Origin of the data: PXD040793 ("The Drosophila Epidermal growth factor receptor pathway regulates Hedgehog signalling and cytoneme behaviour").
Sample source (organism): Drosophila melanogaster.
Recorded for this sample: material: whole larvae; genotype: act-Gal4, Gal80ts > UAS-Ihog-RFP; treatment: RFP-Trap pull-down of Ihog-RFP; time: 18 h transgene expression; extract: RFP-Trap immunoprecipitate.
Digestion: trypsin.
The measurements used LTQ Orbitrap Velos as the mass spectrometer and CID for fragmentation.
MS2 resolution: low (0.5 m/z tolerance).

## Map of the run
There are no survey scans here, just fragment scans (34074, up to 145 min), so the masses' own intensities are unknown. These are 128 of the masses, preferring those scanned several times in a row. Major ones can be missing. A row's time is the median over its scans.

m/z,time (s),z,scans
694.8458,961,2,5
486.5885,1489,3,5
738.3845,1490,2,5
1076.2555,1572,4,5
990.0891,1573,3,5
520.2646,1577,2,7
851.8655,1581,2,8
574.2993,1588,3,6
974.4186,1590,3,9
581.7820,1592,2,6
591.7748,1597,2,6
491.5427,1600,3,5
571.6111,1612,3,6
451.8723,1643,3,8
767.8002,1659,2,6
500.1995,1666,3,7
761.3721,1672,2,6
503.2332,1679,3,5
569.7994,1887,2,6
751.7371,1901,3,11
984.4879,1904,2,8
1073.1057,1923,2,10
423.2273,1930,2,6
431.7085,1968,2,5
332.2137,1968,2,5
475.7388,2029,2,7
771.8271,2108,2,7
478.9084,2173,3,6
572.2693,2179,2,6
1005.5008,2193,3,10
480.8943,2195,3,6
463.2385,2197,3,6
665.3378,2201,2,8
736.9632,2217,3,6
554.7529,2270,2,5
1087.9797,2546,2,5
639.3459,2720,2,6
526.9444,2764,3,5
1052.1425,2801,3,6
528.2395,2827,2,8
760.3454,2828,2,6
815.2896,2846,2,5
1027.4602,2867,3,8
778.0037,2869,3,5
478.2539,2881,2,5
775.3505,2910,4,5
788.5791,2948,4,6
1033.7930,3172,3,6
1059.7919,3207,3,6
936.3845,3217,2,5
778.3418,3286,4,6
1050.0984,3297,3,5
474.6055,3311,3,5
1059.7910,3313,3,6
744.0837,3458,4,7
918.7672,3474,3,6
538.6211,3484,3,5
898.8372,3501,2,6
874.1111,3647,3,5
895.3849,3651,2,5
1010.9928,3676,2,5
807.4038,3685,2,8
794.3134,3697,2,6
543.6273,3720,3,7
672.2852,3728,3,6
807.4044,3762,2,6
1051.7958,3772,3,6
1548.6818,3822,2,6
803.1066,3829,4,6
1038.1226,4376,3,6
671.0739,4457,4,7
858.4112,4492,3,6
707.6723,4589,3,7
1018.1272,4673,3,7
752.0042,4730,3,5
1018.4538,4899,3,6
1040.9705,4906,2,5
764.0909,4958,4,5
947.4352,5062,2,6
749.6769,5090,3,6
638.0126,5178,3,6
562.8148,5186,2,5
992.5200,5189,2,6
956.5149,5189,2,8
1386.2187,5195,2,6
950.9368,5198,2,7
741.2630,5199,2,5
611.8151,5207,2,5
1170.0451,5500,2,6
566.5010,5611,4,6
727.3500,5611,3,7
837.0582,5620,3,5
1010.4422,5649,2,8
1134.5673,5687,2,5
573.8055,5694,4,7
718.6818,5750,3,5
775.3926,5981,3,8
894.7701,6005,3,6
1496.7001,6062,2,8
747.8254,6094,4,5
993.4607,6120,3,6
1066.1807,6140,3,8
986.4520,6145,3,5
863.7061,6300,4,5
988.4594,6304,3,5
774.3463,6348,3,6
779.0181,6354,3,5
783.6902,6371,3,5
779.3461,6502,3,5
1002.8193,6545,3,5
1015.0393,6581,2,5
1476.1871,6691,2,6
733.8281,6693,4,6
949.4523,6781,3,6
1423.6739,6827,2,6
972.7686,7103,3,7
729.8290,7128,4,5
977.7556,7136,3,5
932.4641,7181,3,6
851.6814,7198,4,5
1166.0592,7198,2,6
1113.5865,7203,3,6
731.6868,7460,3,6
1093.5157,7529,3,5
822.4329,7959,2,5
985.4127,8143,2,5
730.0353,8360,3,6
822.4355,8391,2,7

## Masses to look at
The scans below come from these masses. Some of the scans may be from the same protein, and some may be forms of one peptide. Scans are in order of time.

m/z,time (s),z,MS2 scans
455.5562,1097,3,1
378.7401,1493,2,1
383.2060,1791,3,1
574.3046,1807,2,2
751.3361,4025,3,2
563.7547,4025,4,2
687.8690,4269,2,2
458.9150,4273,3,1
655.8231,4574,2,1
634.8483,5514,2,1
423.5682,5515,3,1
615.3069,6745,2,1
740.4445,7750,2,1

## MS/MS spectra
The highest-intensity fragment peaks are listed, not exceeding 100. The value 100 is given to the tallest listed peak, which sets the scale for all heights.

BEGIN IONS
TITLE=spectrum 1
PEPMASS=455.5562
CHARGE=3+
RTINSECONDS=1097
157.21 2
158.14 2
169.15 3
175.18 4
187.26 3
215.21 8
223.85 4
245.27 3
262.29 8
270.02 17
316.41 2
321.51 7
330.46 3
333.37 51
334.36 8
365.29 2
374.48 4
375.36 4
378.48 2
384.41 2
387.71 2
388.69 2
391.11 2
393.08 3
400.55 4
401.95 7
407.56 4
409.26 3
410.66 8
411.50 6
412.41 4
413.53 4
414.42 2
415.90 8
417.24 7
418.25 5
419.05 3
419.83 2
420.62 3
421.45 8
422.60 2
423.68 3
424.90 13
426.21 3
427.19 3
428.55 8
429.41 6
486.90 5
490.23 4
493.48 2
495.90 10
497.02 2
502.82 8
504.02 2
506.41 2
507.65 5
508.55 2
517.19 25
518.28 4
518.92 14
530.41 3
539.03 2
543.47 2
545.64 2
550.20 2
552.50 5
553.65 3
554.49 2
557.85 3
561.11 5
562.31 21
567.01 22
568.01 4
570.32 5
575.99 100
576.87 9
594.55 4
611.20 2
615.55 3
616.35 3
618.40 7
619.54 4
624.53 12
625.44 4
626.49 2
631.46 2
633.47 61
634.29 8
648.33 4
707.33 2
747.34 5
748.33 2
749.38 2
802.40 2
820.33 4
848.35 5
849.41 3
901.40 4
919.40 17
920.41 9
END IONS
Leading candidate: VDC[Carbamidomethyl]DKETAIASR
Probability correct: 99%
Source protein: Endoplasmic reticulum protein 44, isoform A (ERp44, Q95TL8)
Fragment matches: y1 175.18, y2 262.29, y3 333.37, y9++ 495.90, y10++ 575.99, y11++ 633.47, b2 215.21, b4 490.23, b7 848.35, b7++ 424.90, b8 919.40, y10-H2O++ 567.01, y11-H2O++ 624.53, b7-H2O++ 415.90, b9++ or y5 517.19, b7 isotope 849.41, b8 isotope 920.41

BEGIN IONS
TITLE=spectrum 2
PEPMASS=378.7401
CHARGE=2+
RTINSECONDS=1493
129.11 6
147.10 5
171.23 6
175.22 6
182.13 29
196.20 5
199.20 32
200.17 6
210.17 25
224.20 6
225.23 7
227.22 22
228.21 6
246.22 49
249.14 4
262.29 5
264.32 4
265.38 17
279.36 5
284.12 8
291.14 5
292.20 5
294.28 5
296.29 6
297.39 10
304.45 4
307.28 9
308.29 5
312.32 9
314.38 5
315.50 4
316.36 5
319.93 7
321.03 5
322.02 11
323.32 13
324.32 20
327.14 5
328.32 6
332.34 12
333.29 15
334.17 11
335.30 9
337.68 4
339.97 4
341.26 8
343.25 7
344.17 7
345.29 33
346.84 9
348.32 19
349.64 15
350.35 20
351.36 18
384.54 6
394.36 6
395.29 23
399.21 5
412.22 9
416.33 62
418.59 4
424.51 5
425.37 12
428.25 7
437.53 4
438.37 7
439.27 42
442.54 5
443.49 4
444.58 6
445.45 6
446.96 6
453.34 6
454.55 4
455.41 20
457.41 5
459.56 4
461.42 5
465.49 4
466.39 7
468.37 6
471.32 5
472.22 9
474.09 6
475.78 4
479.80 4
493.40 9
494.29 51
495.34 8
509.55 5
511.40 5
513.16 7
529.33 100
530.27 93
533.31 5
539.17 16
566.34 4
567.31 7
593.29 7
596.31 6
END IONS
Leading candidate: QVIAVAR
Probability correct: 90%
Source protein: Guanylate binding protein 128up (128up, P32234)
Fragment matches: y1 175.22, y2 246.22, y3 345.29, y4 416.33, y5 529.33, y5++ 265.38, b3 341.26, b4 412.22, b2-H2O 210.17, b3-H2O 323.32, b3-NH3 324.32, b4-NH3 395.29, b5-H2O 493.40

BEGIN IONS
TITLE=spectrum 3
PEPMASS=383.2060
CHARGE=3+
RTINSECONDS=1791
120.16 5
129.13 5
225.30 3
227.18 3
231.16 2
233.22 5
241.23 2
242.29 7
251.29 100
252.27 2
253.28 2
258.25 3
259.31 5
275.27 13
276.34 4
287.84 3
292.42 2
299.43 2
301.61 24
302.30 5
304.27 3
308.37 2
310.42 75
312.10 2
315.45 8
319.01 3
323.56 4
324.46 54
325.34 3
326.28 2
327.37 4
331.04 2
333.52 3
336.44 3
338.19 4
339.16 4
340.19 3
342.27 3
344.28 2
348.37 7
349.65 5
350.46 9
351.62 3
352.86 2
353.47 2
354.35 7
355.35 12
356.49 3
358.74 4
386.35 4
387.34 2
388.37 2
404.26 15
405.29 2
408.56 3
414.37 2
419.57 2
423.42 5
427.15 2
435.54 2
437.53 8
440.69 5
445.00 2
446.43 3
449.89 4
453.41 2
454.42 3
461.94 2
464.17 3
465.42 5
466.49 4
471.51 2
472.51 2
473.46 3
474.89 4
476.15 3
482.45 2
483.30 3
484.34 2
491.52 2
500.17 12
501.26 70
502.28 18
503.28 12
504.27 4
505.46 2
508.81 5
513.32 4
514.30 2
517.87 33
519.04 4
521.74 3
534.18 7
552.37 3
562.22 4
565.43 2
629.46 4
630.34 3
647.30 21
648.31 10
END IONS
Leading candidate: IKEEFPEAGK
Probability correct: 99%
Source protein: Endoplasmic reticulum protein 44, isoform A (ERp44, Q95TL8)
Fragment matches: y3 275.27, y4 404.26, y5++ 251.29, y9++ 517.87, b4 500.17, b5 647.30, b5++ or y6++ 324.46, y5 or b9++ 501.26, y4 isotope 405.29

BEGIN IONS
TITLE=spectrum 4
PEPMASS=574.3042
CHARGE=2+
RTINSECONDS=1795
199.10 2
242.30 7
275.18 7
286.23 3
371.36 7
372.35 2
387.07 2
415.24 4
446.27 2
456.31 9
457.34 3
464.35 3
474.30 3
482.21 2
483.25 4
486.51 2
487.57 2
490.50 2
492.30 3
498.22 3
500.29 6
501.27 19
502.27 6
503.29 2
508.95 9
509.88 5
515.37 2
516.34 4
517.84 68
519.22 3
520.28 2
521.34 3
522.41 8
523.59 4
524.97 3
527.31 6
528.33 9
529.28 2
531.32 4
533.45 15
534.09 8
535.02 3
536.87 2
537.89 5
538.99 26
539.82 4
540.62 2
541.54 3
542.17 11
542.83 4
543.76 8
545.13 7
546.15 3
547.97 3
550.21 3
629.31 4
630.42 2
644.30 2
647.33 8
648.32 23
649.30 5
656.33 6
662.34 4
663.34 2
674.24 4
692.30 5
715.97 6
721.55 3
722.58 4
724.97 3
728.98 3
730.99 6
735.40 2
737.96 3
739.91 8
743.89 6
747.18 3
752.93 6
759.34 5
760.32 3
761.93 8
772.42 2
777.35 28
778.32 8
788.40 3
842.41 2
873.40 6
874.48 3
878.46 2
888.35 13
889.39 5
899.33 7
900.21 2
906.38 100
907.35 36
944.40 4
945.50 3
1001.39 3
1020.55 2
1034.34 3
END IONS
The same neutral mass as scan 3, at another charge and at about the same time. Shared peaks include that scan's b4, b5, y3 and y9++.
Leading candidate: IKEEFPEAGK
Probability correct: 99%
Source protein: Endoplasmic reticulum protein 44, isoform A (ERp44, Q95TL8)
Fragment matches: y3 275.18, y5 501.27, y6 648.32, y7 777.35, y8 906.38, y9++ 517.84, b4 500.29, b5 647.33, b7 873.40, b8 944.40, b9 1001.39, y7-H2O 759.34, y8-H2O 888.35, y9-H2O++ 508.95, b4-H2O 482.21, b5-H2O 629.31, y5 isotope 502.27, y6 isotope 649.30, y7 isotope 778.32, b7 isotope 874.48, y8 isotope 907.35

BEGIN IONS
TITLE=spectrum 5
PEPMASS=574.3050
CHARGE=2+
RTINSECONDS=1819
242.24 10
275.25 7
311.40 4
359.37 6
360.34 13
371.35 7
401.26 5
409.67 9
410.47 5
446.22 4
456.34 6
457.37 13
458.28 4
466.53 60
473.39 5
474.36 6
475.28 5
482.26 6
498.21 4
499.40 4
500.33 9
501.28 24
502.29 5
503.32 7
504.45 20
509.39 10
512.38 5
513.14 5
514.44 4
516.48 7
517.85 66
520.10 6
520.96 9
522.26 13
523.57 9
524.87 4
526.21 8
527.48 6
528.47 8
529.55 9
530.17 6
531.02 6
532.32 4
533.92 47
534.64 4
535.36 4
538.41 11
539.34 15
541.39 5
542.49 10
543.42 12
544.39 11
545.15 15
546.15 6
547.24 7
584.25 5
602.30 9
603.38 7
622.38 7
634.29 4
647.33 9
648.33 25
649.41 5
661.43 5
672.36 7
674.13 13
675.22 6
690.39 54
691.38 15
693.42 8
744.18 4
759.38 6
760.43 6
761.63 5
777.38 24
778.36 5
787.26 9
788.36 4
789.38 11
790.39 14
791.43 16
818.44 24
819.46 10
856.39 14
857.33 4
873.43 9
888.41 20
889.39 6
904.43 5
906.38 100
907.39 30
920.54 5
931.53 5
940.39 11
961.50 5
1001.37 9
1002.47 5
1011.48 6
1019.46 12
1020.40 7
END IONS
The same neutral mass as scan 3, at another charge and at about the same time. The peaks in common include scan 3's b4, b5, y3 and y9++.
Leading candidate: IKEEFPEAGK
Probability correct: 99%
Source protein: Endoplasmic reticulum protein 44, isoform A (ERp44, Q95TL8)
Fragment matches: y3 275.25, y5 501.28, y6 648.33, y7 777.38, y8 906.38, y9++ 517.85, b2 242.24, b3 371.35, b4 500.33, b5 647.33, b7 873.43, b9 1001.37, y7-H2O 759.38, y8-H2O 888.41, b4-H2O 482.26, b7-NH3 856.39, y5 isotope 502.29, y6 isotope 649.41, y7 isotope 778.36, b7-NH3 isotope 857.33, y8 isotope 907.39, b9 isotope 1002.47

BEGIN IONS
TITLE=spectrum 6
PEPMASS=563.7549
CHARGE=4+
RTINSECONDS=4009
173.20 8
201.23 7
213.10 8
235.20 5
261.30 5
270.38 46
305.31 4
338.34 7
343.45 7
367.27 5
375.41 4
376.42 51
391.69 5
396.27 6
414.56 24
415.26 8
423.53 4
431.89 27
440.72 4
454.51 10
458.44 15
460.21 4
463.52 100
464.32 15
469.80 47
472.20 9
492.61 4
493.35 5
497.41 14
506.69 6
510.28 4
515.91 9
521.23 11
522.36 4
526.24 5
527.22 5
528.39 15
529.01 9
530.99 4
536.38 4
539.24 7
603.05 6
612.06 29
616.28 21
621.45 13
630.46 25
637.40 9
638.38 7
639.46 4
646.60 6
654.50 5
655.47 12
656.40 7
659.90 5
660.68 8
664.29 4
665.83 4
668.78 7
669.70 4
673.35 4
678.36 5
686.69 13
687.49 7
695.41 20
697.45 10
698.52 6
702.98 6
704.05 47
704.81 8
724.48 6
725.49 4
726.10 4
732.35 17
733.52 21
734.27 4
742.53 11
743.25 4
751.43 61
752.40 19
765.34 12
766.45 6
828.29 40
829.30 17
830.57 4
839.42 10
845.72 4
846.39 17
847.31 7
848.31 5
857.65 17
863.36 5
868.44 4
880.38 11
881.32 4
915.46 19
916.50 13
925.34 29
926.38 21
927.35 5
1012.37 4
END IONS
Leading candidate: EFHYGPDPSNDIEPDPHTGK
Probability correct: 99%
Source protein: Endoplasmic reticulum protein 44, isoform A (ERp44, Q95TL8)
Fragment matches: y3 305.31, y5 539.24, y5++ 270.38, y6 654.50, y7 751.43, y7++ 376.42, y8 880.38, y9++ 497.41, y11++ 612.06, y12++ 655.47, y13++ 704.05, y13+++ 469.80, b7 846.39, b8++ 472.20, b9++ 515.91, b11++ 630.46, b12++ 686.69, b15++ 857.65, y5-H2O 521.23, y6-NH3 637.40, b5-H2O 616.28, b7-H2O 828.29, b8-H2O 925.34, b11-H2O++ 621.45, b13-H2O++ 742.53, a8 915.46, y7 isotope 752.40, b7-H2O isotope 829.30, b7 isotope 847.31, y8 isotope 881.32, b8-H2O isotope 926.38

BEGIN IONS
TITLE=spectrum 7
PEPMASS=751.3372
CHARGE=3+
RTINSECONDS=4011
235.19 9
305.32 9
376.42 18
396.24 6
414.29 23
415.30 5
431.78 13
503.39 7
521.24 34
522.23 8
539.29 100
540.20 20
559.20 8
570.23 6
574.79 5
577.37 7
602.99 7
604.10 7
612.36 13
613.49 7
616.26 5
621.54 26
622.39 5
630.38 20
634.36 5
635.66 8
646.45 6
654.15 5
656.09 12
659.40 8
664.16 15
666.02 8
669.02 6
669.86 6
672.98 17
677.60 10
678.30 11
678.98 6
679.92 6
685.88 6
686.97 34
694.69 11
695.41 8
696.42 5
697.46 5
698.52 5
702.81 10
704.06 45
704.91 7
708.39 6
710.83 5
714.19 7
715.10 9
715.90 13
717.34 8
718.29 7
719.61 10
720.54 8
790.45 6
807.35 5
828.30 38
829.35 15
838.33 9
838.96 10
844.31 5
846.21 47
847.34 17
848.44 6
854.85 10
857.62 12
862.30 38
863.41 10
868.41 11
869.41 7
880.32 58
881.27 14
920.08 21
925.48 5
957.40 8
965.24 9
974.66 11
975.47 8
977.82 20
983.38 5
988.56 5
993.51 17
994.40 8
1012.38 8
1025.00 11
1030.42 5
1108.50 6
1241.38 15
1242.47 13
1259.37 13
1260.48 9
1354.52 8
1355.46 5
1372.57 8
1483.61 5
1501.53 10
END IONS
The same neutral mass as scan 6, in a different charge state and at about the same time. Recurring here: that scan's b12++, b15++, y3, y5, y6, y7++, y8 and y13++.
Leading candidate: EFHYGPDPSNDIEPDPHTGK
Probability correct: 99%
Source protein: Endoplasmic reticulum protein 44, isoform A (ERp44, Q95TL8)
Fragment matches: y3 305.32, y5 539.29, y6 654.15, y7++ 376.42, y8 880.32, y9 993.51, y10 1108.50, y13++ 704.06, y16++ 838.33, y17++ 920.08, y18++ 988.56, b3 414.29, b4 577.37, b5 634.36, b7 846.21, b9 1030.42, b11 1259.37, b11++ 630.38, b12 1372.57, b12++ 686.97, b13 1501.53, b15++ 857.62, b17++ 974.66, b18++ 1025.00, y5-H2O 521.24, y8-H2O 862.30, b5-H2O 616.26, b7-H2O 828.30, b9-H2O 1012.38, b11-H2O 1241.38, b12-H2O 1354.52, b13-H2O 1483.61, b3 isotope 415.30, y5 isotope 540.20, b7-H2O isotope 829.35, b7 isotope 847.34, y8-H2O isotope 863.41, y8 isotope 881.27, y9 isotope 994.40, b11-H2O isotope 1242.47, b11 isotope 1260.48, b12-H2O isotope 1355.46

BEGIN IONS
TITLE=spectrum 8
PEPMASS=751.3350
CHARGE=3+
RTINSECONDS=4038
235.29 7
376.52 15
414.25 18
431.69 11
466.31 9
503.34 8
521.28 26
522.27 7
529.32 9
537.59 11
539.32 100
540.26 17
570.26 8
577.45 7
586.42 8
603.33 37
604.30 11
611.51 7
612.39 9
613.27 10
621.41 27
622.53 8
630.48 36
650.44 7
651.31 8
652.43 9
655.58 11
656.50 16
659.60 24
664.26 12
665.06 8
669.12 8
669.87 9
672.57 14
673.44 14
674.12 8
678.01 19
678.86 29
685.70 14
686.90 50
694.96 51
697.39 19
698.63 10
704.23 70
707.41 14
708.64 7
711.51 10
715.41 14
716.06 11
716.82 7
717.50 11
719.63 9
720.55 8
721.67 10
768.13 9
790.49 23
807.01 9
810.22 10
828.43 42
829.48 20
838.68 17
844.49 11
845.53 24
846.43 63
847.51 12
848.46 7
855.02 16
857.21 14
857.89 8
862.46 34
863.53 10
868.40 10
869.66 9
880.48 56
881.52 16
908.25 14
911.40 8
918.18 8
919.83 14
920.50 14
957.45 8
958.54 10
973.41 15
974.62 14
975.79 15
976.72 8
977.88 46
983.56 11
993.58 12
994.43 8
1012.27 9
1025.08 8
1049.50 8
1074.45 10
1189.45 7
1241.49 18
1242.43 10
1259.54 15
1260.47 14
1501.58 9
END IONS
Same precursor as scan 7 and at about the same time. The peaks in common include scan 7's b13, b18++, y5, y8, y9, y13++, y16++ and y17++.
Leading candidate: EFHYGPDPSNDIEPDPHTGK
Probability correct: 99%
Source protein: Endoplasmic reticulum protein 44, isoform A (ERp44, Q95TL8)
Fragment matches: y5 539.32, y8 880.48, y9 993.58, y12++ 655.58, y13++ 704.23, y15++ 810.22, y16++ 838.68, y17++ 919.83, y18+++ 659.60, b3 414.25, b4 577.45, b7 846.43, b11 1259.54, b11++ 630.48, b12++ 686.90, b13 1501.58, b18++ 1025.08, y5-H2O 521.28, y8-H2O 862.46, y13-H2O++ 694.96, b7-H2O 828.43, b11-H2O++ 621.41, y5 isotope 540.26, b7-H2O isotope 829.48, b7 isotope 847.51, y8-H2O isotope 863.53, y8 isotope 881.52, y9 isotope 994.43, b11 isotope 1260.47

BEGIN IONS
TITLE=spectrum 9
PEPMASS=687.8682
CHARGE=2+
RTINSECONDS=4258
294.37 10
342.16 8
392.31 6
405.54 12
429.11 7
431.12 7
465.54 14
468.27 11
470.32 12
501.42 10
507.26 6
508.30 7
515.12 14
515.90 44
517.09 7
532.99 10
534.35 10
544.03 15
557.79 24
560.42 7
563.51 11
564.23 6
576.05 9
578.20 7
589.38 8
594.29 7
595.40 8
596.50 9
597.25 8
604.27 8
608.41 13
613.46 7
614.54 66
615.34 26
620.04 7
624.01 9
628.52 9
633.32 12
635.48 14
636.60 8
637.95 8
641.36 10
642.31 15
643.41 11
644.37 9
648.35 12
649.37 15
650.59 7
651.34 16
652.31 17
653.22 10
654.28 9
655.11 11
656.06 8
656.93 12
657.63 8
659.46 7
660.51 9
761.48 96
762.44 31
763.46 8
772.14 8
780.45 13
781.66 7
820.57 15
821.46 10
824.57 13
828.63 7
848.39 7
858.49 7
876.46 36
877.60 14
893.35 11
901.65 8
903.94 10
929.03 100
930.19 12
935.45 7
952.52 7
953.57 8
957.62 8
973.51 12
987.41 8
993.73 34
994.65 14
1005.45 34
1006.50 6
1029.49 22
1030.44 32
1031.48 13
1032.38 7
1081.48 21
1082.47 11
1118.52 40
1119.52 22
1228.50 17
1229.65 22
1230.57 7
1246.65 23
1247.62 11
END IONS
Leading candidate: KQLEDPIQEFK
Probability correct: 99%
Source protein: Endoplasmic reticulum protein 44, isoform A (ERp44, Q95TL8)
Fragment matches: y2 294.37, y6 761.48, y7 876.46, y8 1005.45, y9 1118.52, y10 1246.65, y10++ 624.01, b7 824.57, b8 952.52, b9 1081.48, b10 1228.50, y7-H2O 858.49, y8-H2O 987.41, y10-NH3 1229.65, b8-NH3 935.45, a3 342.16, y6 isotope 762.44, y7 isotope 877.60, y8 isotope 1006.50, b9 isotope 1082.47, y9 isotope 1119.52, y10-NH3 isotope 1230.57, y10 isotope 1247.62

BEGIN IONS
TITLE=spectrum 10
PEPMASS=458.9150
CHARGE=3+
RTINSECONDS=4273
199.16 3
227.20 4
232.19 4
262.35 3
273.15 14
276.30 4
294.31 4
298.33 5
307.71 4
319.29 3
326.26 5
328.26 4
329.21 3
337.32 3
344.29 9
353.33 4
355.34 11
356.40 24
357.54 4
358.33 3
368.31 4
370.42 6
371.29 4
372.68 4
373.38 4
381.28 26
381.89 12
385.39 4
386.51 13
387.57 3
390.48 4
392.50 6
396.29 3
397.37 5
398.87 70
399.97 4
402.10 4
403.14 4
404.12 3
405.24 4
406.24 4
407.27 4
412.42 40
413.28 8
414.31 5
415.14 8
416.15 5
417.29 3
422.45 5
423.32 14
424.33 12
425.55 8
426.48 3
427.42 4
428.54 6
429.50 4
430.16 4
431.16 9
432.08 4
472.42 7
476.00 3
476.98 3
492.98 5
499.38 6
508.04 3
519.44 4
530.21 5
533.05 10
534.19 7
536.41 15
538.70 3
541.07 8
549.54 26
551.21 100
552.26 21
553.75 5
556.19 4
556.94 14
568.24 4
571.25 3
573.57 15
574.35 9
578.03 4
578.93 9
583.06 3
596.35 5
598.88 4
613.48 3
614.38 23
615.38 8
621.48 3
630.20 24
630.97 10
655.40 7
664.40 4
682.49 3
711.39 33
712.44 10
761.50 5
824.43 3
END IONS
Same neutral mass as scan 9, in a different charge state and at about the same time. Recurring here: that scan's b7, y2 and y6.
Leading candidate: KQLEDPIQEFK
Probability correct: 99%
Source protein: Endoplasmic reticulum protein 44, isoform A (ERp44, Q95TL8)
Fragment matches: y2 294.31, y3 423.32, y4 551.21, y5 664.40, y6 761.50, y6++ 381.28, b4 499.38, b5 614.38, b6 711.39, b6++ 356.40, b7 824.43, b7++ 412.42, y4 isotope 552.26, b5 isotope 615.38, b6 isotope 712.44

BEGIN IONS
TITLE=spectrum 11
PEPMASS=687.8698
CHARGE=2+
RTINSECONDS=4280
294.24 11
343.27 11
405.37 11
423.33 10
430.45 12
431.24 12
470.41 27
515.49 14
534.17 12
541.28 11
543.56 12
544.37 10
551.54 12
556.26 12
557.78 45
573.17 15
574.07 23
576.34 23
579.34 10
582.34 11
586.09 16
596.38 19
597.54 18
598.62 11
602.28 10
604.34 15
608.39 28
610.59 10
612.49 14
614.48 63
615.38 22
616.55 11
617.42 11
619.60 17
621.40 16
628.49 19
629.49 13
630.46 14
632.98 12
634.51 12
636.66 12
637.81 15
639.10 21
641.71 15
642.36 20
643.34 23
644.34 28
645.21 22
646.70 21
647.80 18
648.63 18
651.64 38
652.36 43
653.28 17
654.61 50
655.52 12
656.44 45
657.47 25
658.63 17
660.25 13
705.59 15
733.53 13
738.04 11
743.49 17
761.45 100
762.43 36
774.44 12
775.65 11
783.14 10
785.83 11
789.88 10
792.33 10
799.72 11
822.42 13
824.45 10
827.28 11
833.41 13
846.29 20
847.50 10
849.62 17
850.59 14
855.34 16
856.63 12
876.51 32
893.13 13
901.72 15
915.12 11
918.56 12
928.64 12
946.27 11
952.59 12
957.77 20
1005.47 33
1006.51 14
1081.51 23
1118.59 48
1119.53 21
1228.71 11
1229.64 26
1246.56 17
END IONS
Same neutral mass as scan 10, at another charge and at about the same time. The peaks in common include scan 10's b5, b7, y2, y3 and y6.
Leading candidate: KQLEDPIQEFK
Probability correct: 99%
Source protein: Endoplasmic reticulum protein 44, isoform A (ERp44, Q95TL8)
Fragment matches: y2 294.24, y3 423.33, y6 761.45, y7 876.51, y8 1005.47, y9 1118.59, y10 1246.56, b5 614.48, b7 824.45, b8 952.59, b9 1081.51, b10 1228.71, y10-NH3 1229.64, b5 isotope 615.38, y6 isotope 762.43, y8 isotope 1006.51, y9 isotope 1119.53

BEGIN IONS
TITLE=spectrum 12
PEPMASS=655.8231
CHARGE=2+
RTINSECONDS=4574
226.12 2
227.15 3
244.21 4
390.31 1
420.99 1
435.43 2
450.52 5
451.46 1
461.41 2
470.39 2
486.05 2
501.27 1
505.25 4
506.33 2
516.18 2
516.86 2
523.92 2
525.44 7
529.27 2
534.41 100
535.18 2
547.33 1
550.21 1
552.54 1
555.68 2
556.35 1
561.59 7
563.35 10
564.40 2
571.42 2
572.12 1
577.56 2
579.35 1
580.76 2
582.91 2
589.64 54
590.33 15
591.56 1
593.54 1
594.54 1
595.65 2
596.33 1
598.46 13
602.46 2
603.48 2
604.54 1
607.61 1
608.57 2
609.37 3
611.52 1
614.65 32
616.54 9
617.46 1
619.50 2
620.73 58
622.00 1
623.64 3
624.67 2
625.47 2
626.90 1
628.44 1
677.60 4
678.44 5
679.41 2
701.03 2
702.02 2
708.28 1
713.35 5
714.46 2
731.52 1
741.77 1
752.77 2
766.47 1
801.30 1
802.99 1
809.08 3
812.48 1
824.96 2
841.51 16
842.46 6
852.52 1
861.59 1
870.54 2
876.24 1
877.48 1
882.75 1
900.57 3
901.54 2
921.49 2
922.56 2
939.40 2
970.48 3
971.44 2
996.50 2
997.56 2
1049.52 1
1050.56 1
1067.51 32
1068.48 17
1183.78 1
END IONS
Leading candidate: DQPEYDIFRK
Probability correct: 98%
Source protein: Endoplasmic reticulum protein 44, isoform A (ERp44, Q95TL8)
Fragment matches: y3 450.52, y4 563.35, y5 678.44, y6 841.51, y7 970.48, y7++ 486.05, y8 1067.51, y8++ 534.41, y9++ 598.46, b2 244.21, b4 470.39, y9-H2O++ 589.64, b2-NH3 227.15, y3 isotope 451.46, y4 isotope 564.40, y5 isotope 679.41, y6 isotope 842.46, y7 isotope 971.44, y8 isotope 1068.48

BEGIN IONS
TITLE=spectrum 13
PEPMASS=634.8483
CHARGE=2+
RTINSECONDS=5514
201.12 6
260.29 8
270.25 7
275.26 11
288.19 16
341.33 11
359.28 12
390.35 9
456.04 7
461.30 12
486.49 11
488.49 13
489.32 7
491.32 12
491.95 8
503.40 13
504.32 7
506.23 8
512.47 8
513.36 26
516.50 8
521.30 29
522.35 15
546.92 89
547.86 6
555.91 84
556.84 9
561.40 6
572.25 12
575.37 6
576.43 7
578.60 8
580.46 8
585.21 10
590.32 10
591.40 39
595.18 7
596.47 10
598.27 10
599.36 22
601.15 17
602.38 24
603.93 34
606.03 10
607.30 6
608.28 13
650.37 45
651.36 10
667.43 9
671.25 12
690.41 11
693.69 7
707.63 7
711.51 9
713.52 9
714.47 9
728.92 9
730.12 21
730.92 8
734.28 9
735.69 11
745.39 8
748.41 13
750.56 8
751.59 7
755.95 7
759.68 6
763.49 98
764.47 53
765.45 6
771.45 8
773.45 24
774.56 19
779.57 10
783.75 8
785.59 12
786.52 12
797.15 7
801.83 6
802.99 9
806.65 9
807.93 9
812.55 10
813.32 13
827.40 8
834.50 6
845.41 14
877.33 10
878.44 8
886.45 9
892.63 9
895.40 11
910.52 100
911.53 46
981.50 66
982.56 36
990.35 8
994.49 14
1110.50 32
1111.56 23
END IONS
Leading candidate: SAEAFLEFVKK
Probability correct: 99%
Source protein: Endoplasmic reticulum protein 44, isoform A (ERp44, Q95TL8)
Fragment matches: y2 275.26, y4 521.30, y5 650.37, y6 763.49, y7 910.52, y8 981.50, y8++ 491.32, y9 1110.50, y9++ 555.91, y10++ 591.40, b3 288.19, b4 359.28, b5 506.23, b7 748.41, b8 895.40, b9 994.49, y4-H2O 503.40, y6-H2O 745.39, b8-H2O 877.33, y5 isotope 651.36, y6 isotope 764.47, b8-H2O isotope 878.44, y7 isotope 911.53, y8 isotope 982.56, y9 isotope 1111.56

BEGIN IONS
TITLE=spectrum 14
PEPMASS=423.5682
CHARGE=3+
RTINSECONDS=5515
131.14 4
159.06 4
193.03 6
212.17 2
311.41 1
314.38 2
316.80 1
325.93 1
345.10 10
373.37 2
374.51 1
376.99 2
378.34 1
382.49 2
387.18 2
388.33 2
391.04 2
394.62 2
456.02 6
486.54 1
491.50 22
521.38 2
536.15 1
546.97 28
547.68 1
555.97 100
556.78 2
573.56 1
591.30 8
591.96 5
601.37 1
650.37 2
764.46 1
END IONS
Same neutral mass as scan 13, in a different charge state and at about the same time. Recurring here: that scan's y8++, y9++ and y10++.
Leading candidate: SAEAFLEFVKK
Probability correct: 99%
Source protein: Endoplasmic reticulum protein 44, isoform A (ERp44, Q95TL8)
Fragment matches: y6++ 382.49, y7++ 456.02, y8++ 491.50, y9++ 555.97, y10++ 591.30, b2 159.06, y9-H2O++ 546.97, a2 131.14

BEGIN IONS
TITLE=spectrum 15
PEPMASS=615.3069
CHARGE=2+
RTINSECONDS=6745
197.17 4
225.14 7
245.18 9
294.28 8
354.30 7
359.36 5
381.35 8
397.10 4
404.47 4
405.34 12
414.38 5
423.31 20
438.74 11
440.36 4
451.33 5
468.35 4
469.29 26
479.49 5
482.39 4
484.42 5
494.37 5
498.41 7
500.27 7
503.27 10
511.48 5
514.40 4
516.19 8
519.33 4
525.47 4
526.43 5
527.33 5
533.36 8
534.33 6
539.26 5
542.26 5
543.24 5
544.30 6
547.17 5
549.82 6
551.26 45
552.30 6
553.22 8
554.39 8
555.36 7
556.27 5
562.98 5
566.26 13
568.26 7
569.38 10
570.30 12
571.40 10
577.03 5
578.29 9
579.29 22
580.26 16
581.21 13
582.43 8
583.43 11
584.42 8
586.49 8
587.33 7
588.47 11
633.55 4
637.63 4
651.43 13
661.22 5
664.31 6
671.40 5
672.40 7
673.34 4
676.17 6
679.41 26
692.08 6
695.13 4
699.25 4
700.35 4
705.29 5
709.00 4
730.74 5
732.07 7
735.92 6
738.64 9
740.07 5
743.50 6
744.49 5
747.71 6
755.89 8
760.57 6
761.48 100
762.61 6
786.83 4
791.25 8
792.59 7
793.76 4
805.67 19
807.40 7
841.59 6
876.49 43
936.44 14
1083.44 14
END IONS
Against scan 9, this peptide measures about 145.12 Da lighter. Recurring here: that scan's y2, y6 and y7. Moved by the same mass: that scan's b7 to 679.41 (b6 here), b8 to 807.40 (b7 here), b9 to 936.44 (b8 here), b10 to 1083.44 (b9 here).
Leading candidate: [Gln->pyro-Glu]-QLEDPIQEFK
Probability correct: 99%
Source protein: Endoplasmic reticulum protein 44, isoform A (ERp44, Q95TL8)
Fragment matches: y2 294.28, y3 423.31, y4 551.26, y5 664.31, y6 761.48, y7 876.49, y7++ 438.74, y8++ 503.27, b2 225.14, b3 354.30, b4 469.29, b5 566.26, b6 679.41, b7 807.40, b8 936.44, b9 1083.44, y3-H2O 405.34, y6-H2O 743.50, a2 197.17, y4 isotope 552.30, y6 isotope 762.61

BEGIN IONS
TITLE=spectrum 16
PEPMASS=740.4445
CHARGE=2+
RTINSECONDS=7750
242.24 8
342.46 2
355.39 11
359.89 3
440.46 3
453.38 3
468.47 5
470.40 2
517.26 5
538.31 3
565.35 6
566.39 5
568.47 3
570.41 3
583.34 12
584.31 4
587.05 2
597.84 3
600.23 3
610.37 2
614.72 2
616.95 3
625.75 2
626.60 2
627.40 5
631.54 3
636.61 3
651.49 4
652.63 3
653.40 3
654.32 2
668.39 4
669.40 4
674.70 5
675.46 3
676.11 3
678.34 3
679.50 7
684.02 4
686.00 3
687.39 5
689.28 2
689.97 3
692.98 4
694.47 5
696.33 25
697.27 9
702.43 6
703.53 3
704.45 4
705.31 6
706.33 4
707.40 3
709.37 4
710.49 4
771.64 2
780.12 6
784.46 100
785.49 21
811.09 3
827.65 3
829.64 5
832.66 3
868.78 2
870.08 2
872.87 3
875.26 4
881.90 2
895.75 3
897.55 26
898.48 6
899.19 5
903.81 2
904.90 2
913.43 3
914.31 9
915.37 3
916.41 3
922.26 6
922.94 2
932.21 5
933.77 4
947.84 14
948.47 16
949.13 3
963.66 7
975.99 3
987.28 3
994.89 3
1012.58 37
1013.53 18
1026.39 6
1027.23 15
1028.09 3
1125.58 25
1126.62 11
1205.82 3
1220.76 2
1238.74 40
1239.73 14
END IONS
Leading candidate: IQLLDLPGIIEGAK
Probability correct: 99%
Source protein: Guanylate binding protein 128up (128up, P32234)
Fragment matches: y5 517.26, y7 687.39, y8 784.46, y9 897.55, y10 1012.58, y11 1125.58, y12 1238.74, b2 242.24, b3 355.39, b5 583.34, b6 696.33, b9 963.66, b11 1205.82, y12-H2O 1220.76, b5-H2O 565.35, b6-H2O 678.34, b6-NH3 679.50, b5 isotope 584.31, b6 isotope 697.27, y8 isotope 785.49, y9 isotope 898.48, y10 isotope 1013.53, y11 isotope 1126.62, y12 isotope 1239.73

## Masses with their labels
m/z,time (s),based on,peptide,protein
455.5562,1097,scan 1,VDC[Carbamidomethyl]DKETAIASR,ERp44
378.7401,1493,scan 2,QVIAVAR,128up
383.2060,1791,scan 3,IKEEFPEAGK,ERp44
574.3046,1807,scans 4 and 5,IKEEFPEAGK,ERp44
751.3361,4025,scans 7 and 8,EFHYGPDPSNDIEPDPHTGK,ERp44
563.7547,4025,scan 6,EFHYGPDPSNDIEPDPHTGK,ERp44
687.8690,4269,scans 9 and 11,KQLEDPIQEFK,ERp44
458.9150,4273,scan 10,KQLEDPIQEFK,ERp44
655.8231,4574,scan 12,DQPEYDIFRK,ERp44
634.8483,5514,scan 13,SAEAFLEFVKK,ERp44
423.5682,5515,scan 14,SAEAFLEFVKK,ERp44
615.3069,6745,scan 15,[Gln->pyro-Glu]-QLEDPIQEFK,ERp44
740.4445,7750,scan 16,IQLLDLPGIIEGAK,128up

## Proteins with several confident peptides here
- Scans 1, 3, 4, 5, 6, 7, 8, 9, 10, 11, 12, 13, 14 and 15: 7 peptides of Endoplasmic reticulum protein 44, isoform A (ERp44, Q95TL8). These scans cover residues 79-88, 94-105, 132-152, 175-184 and 366-385 of its 412 residues.
- Scans 2 and 16: 2 peptides of Guanylate binding protein 128up (128up, P32234). These scans cover residues 113-126 and 134-140 of its 368 residues.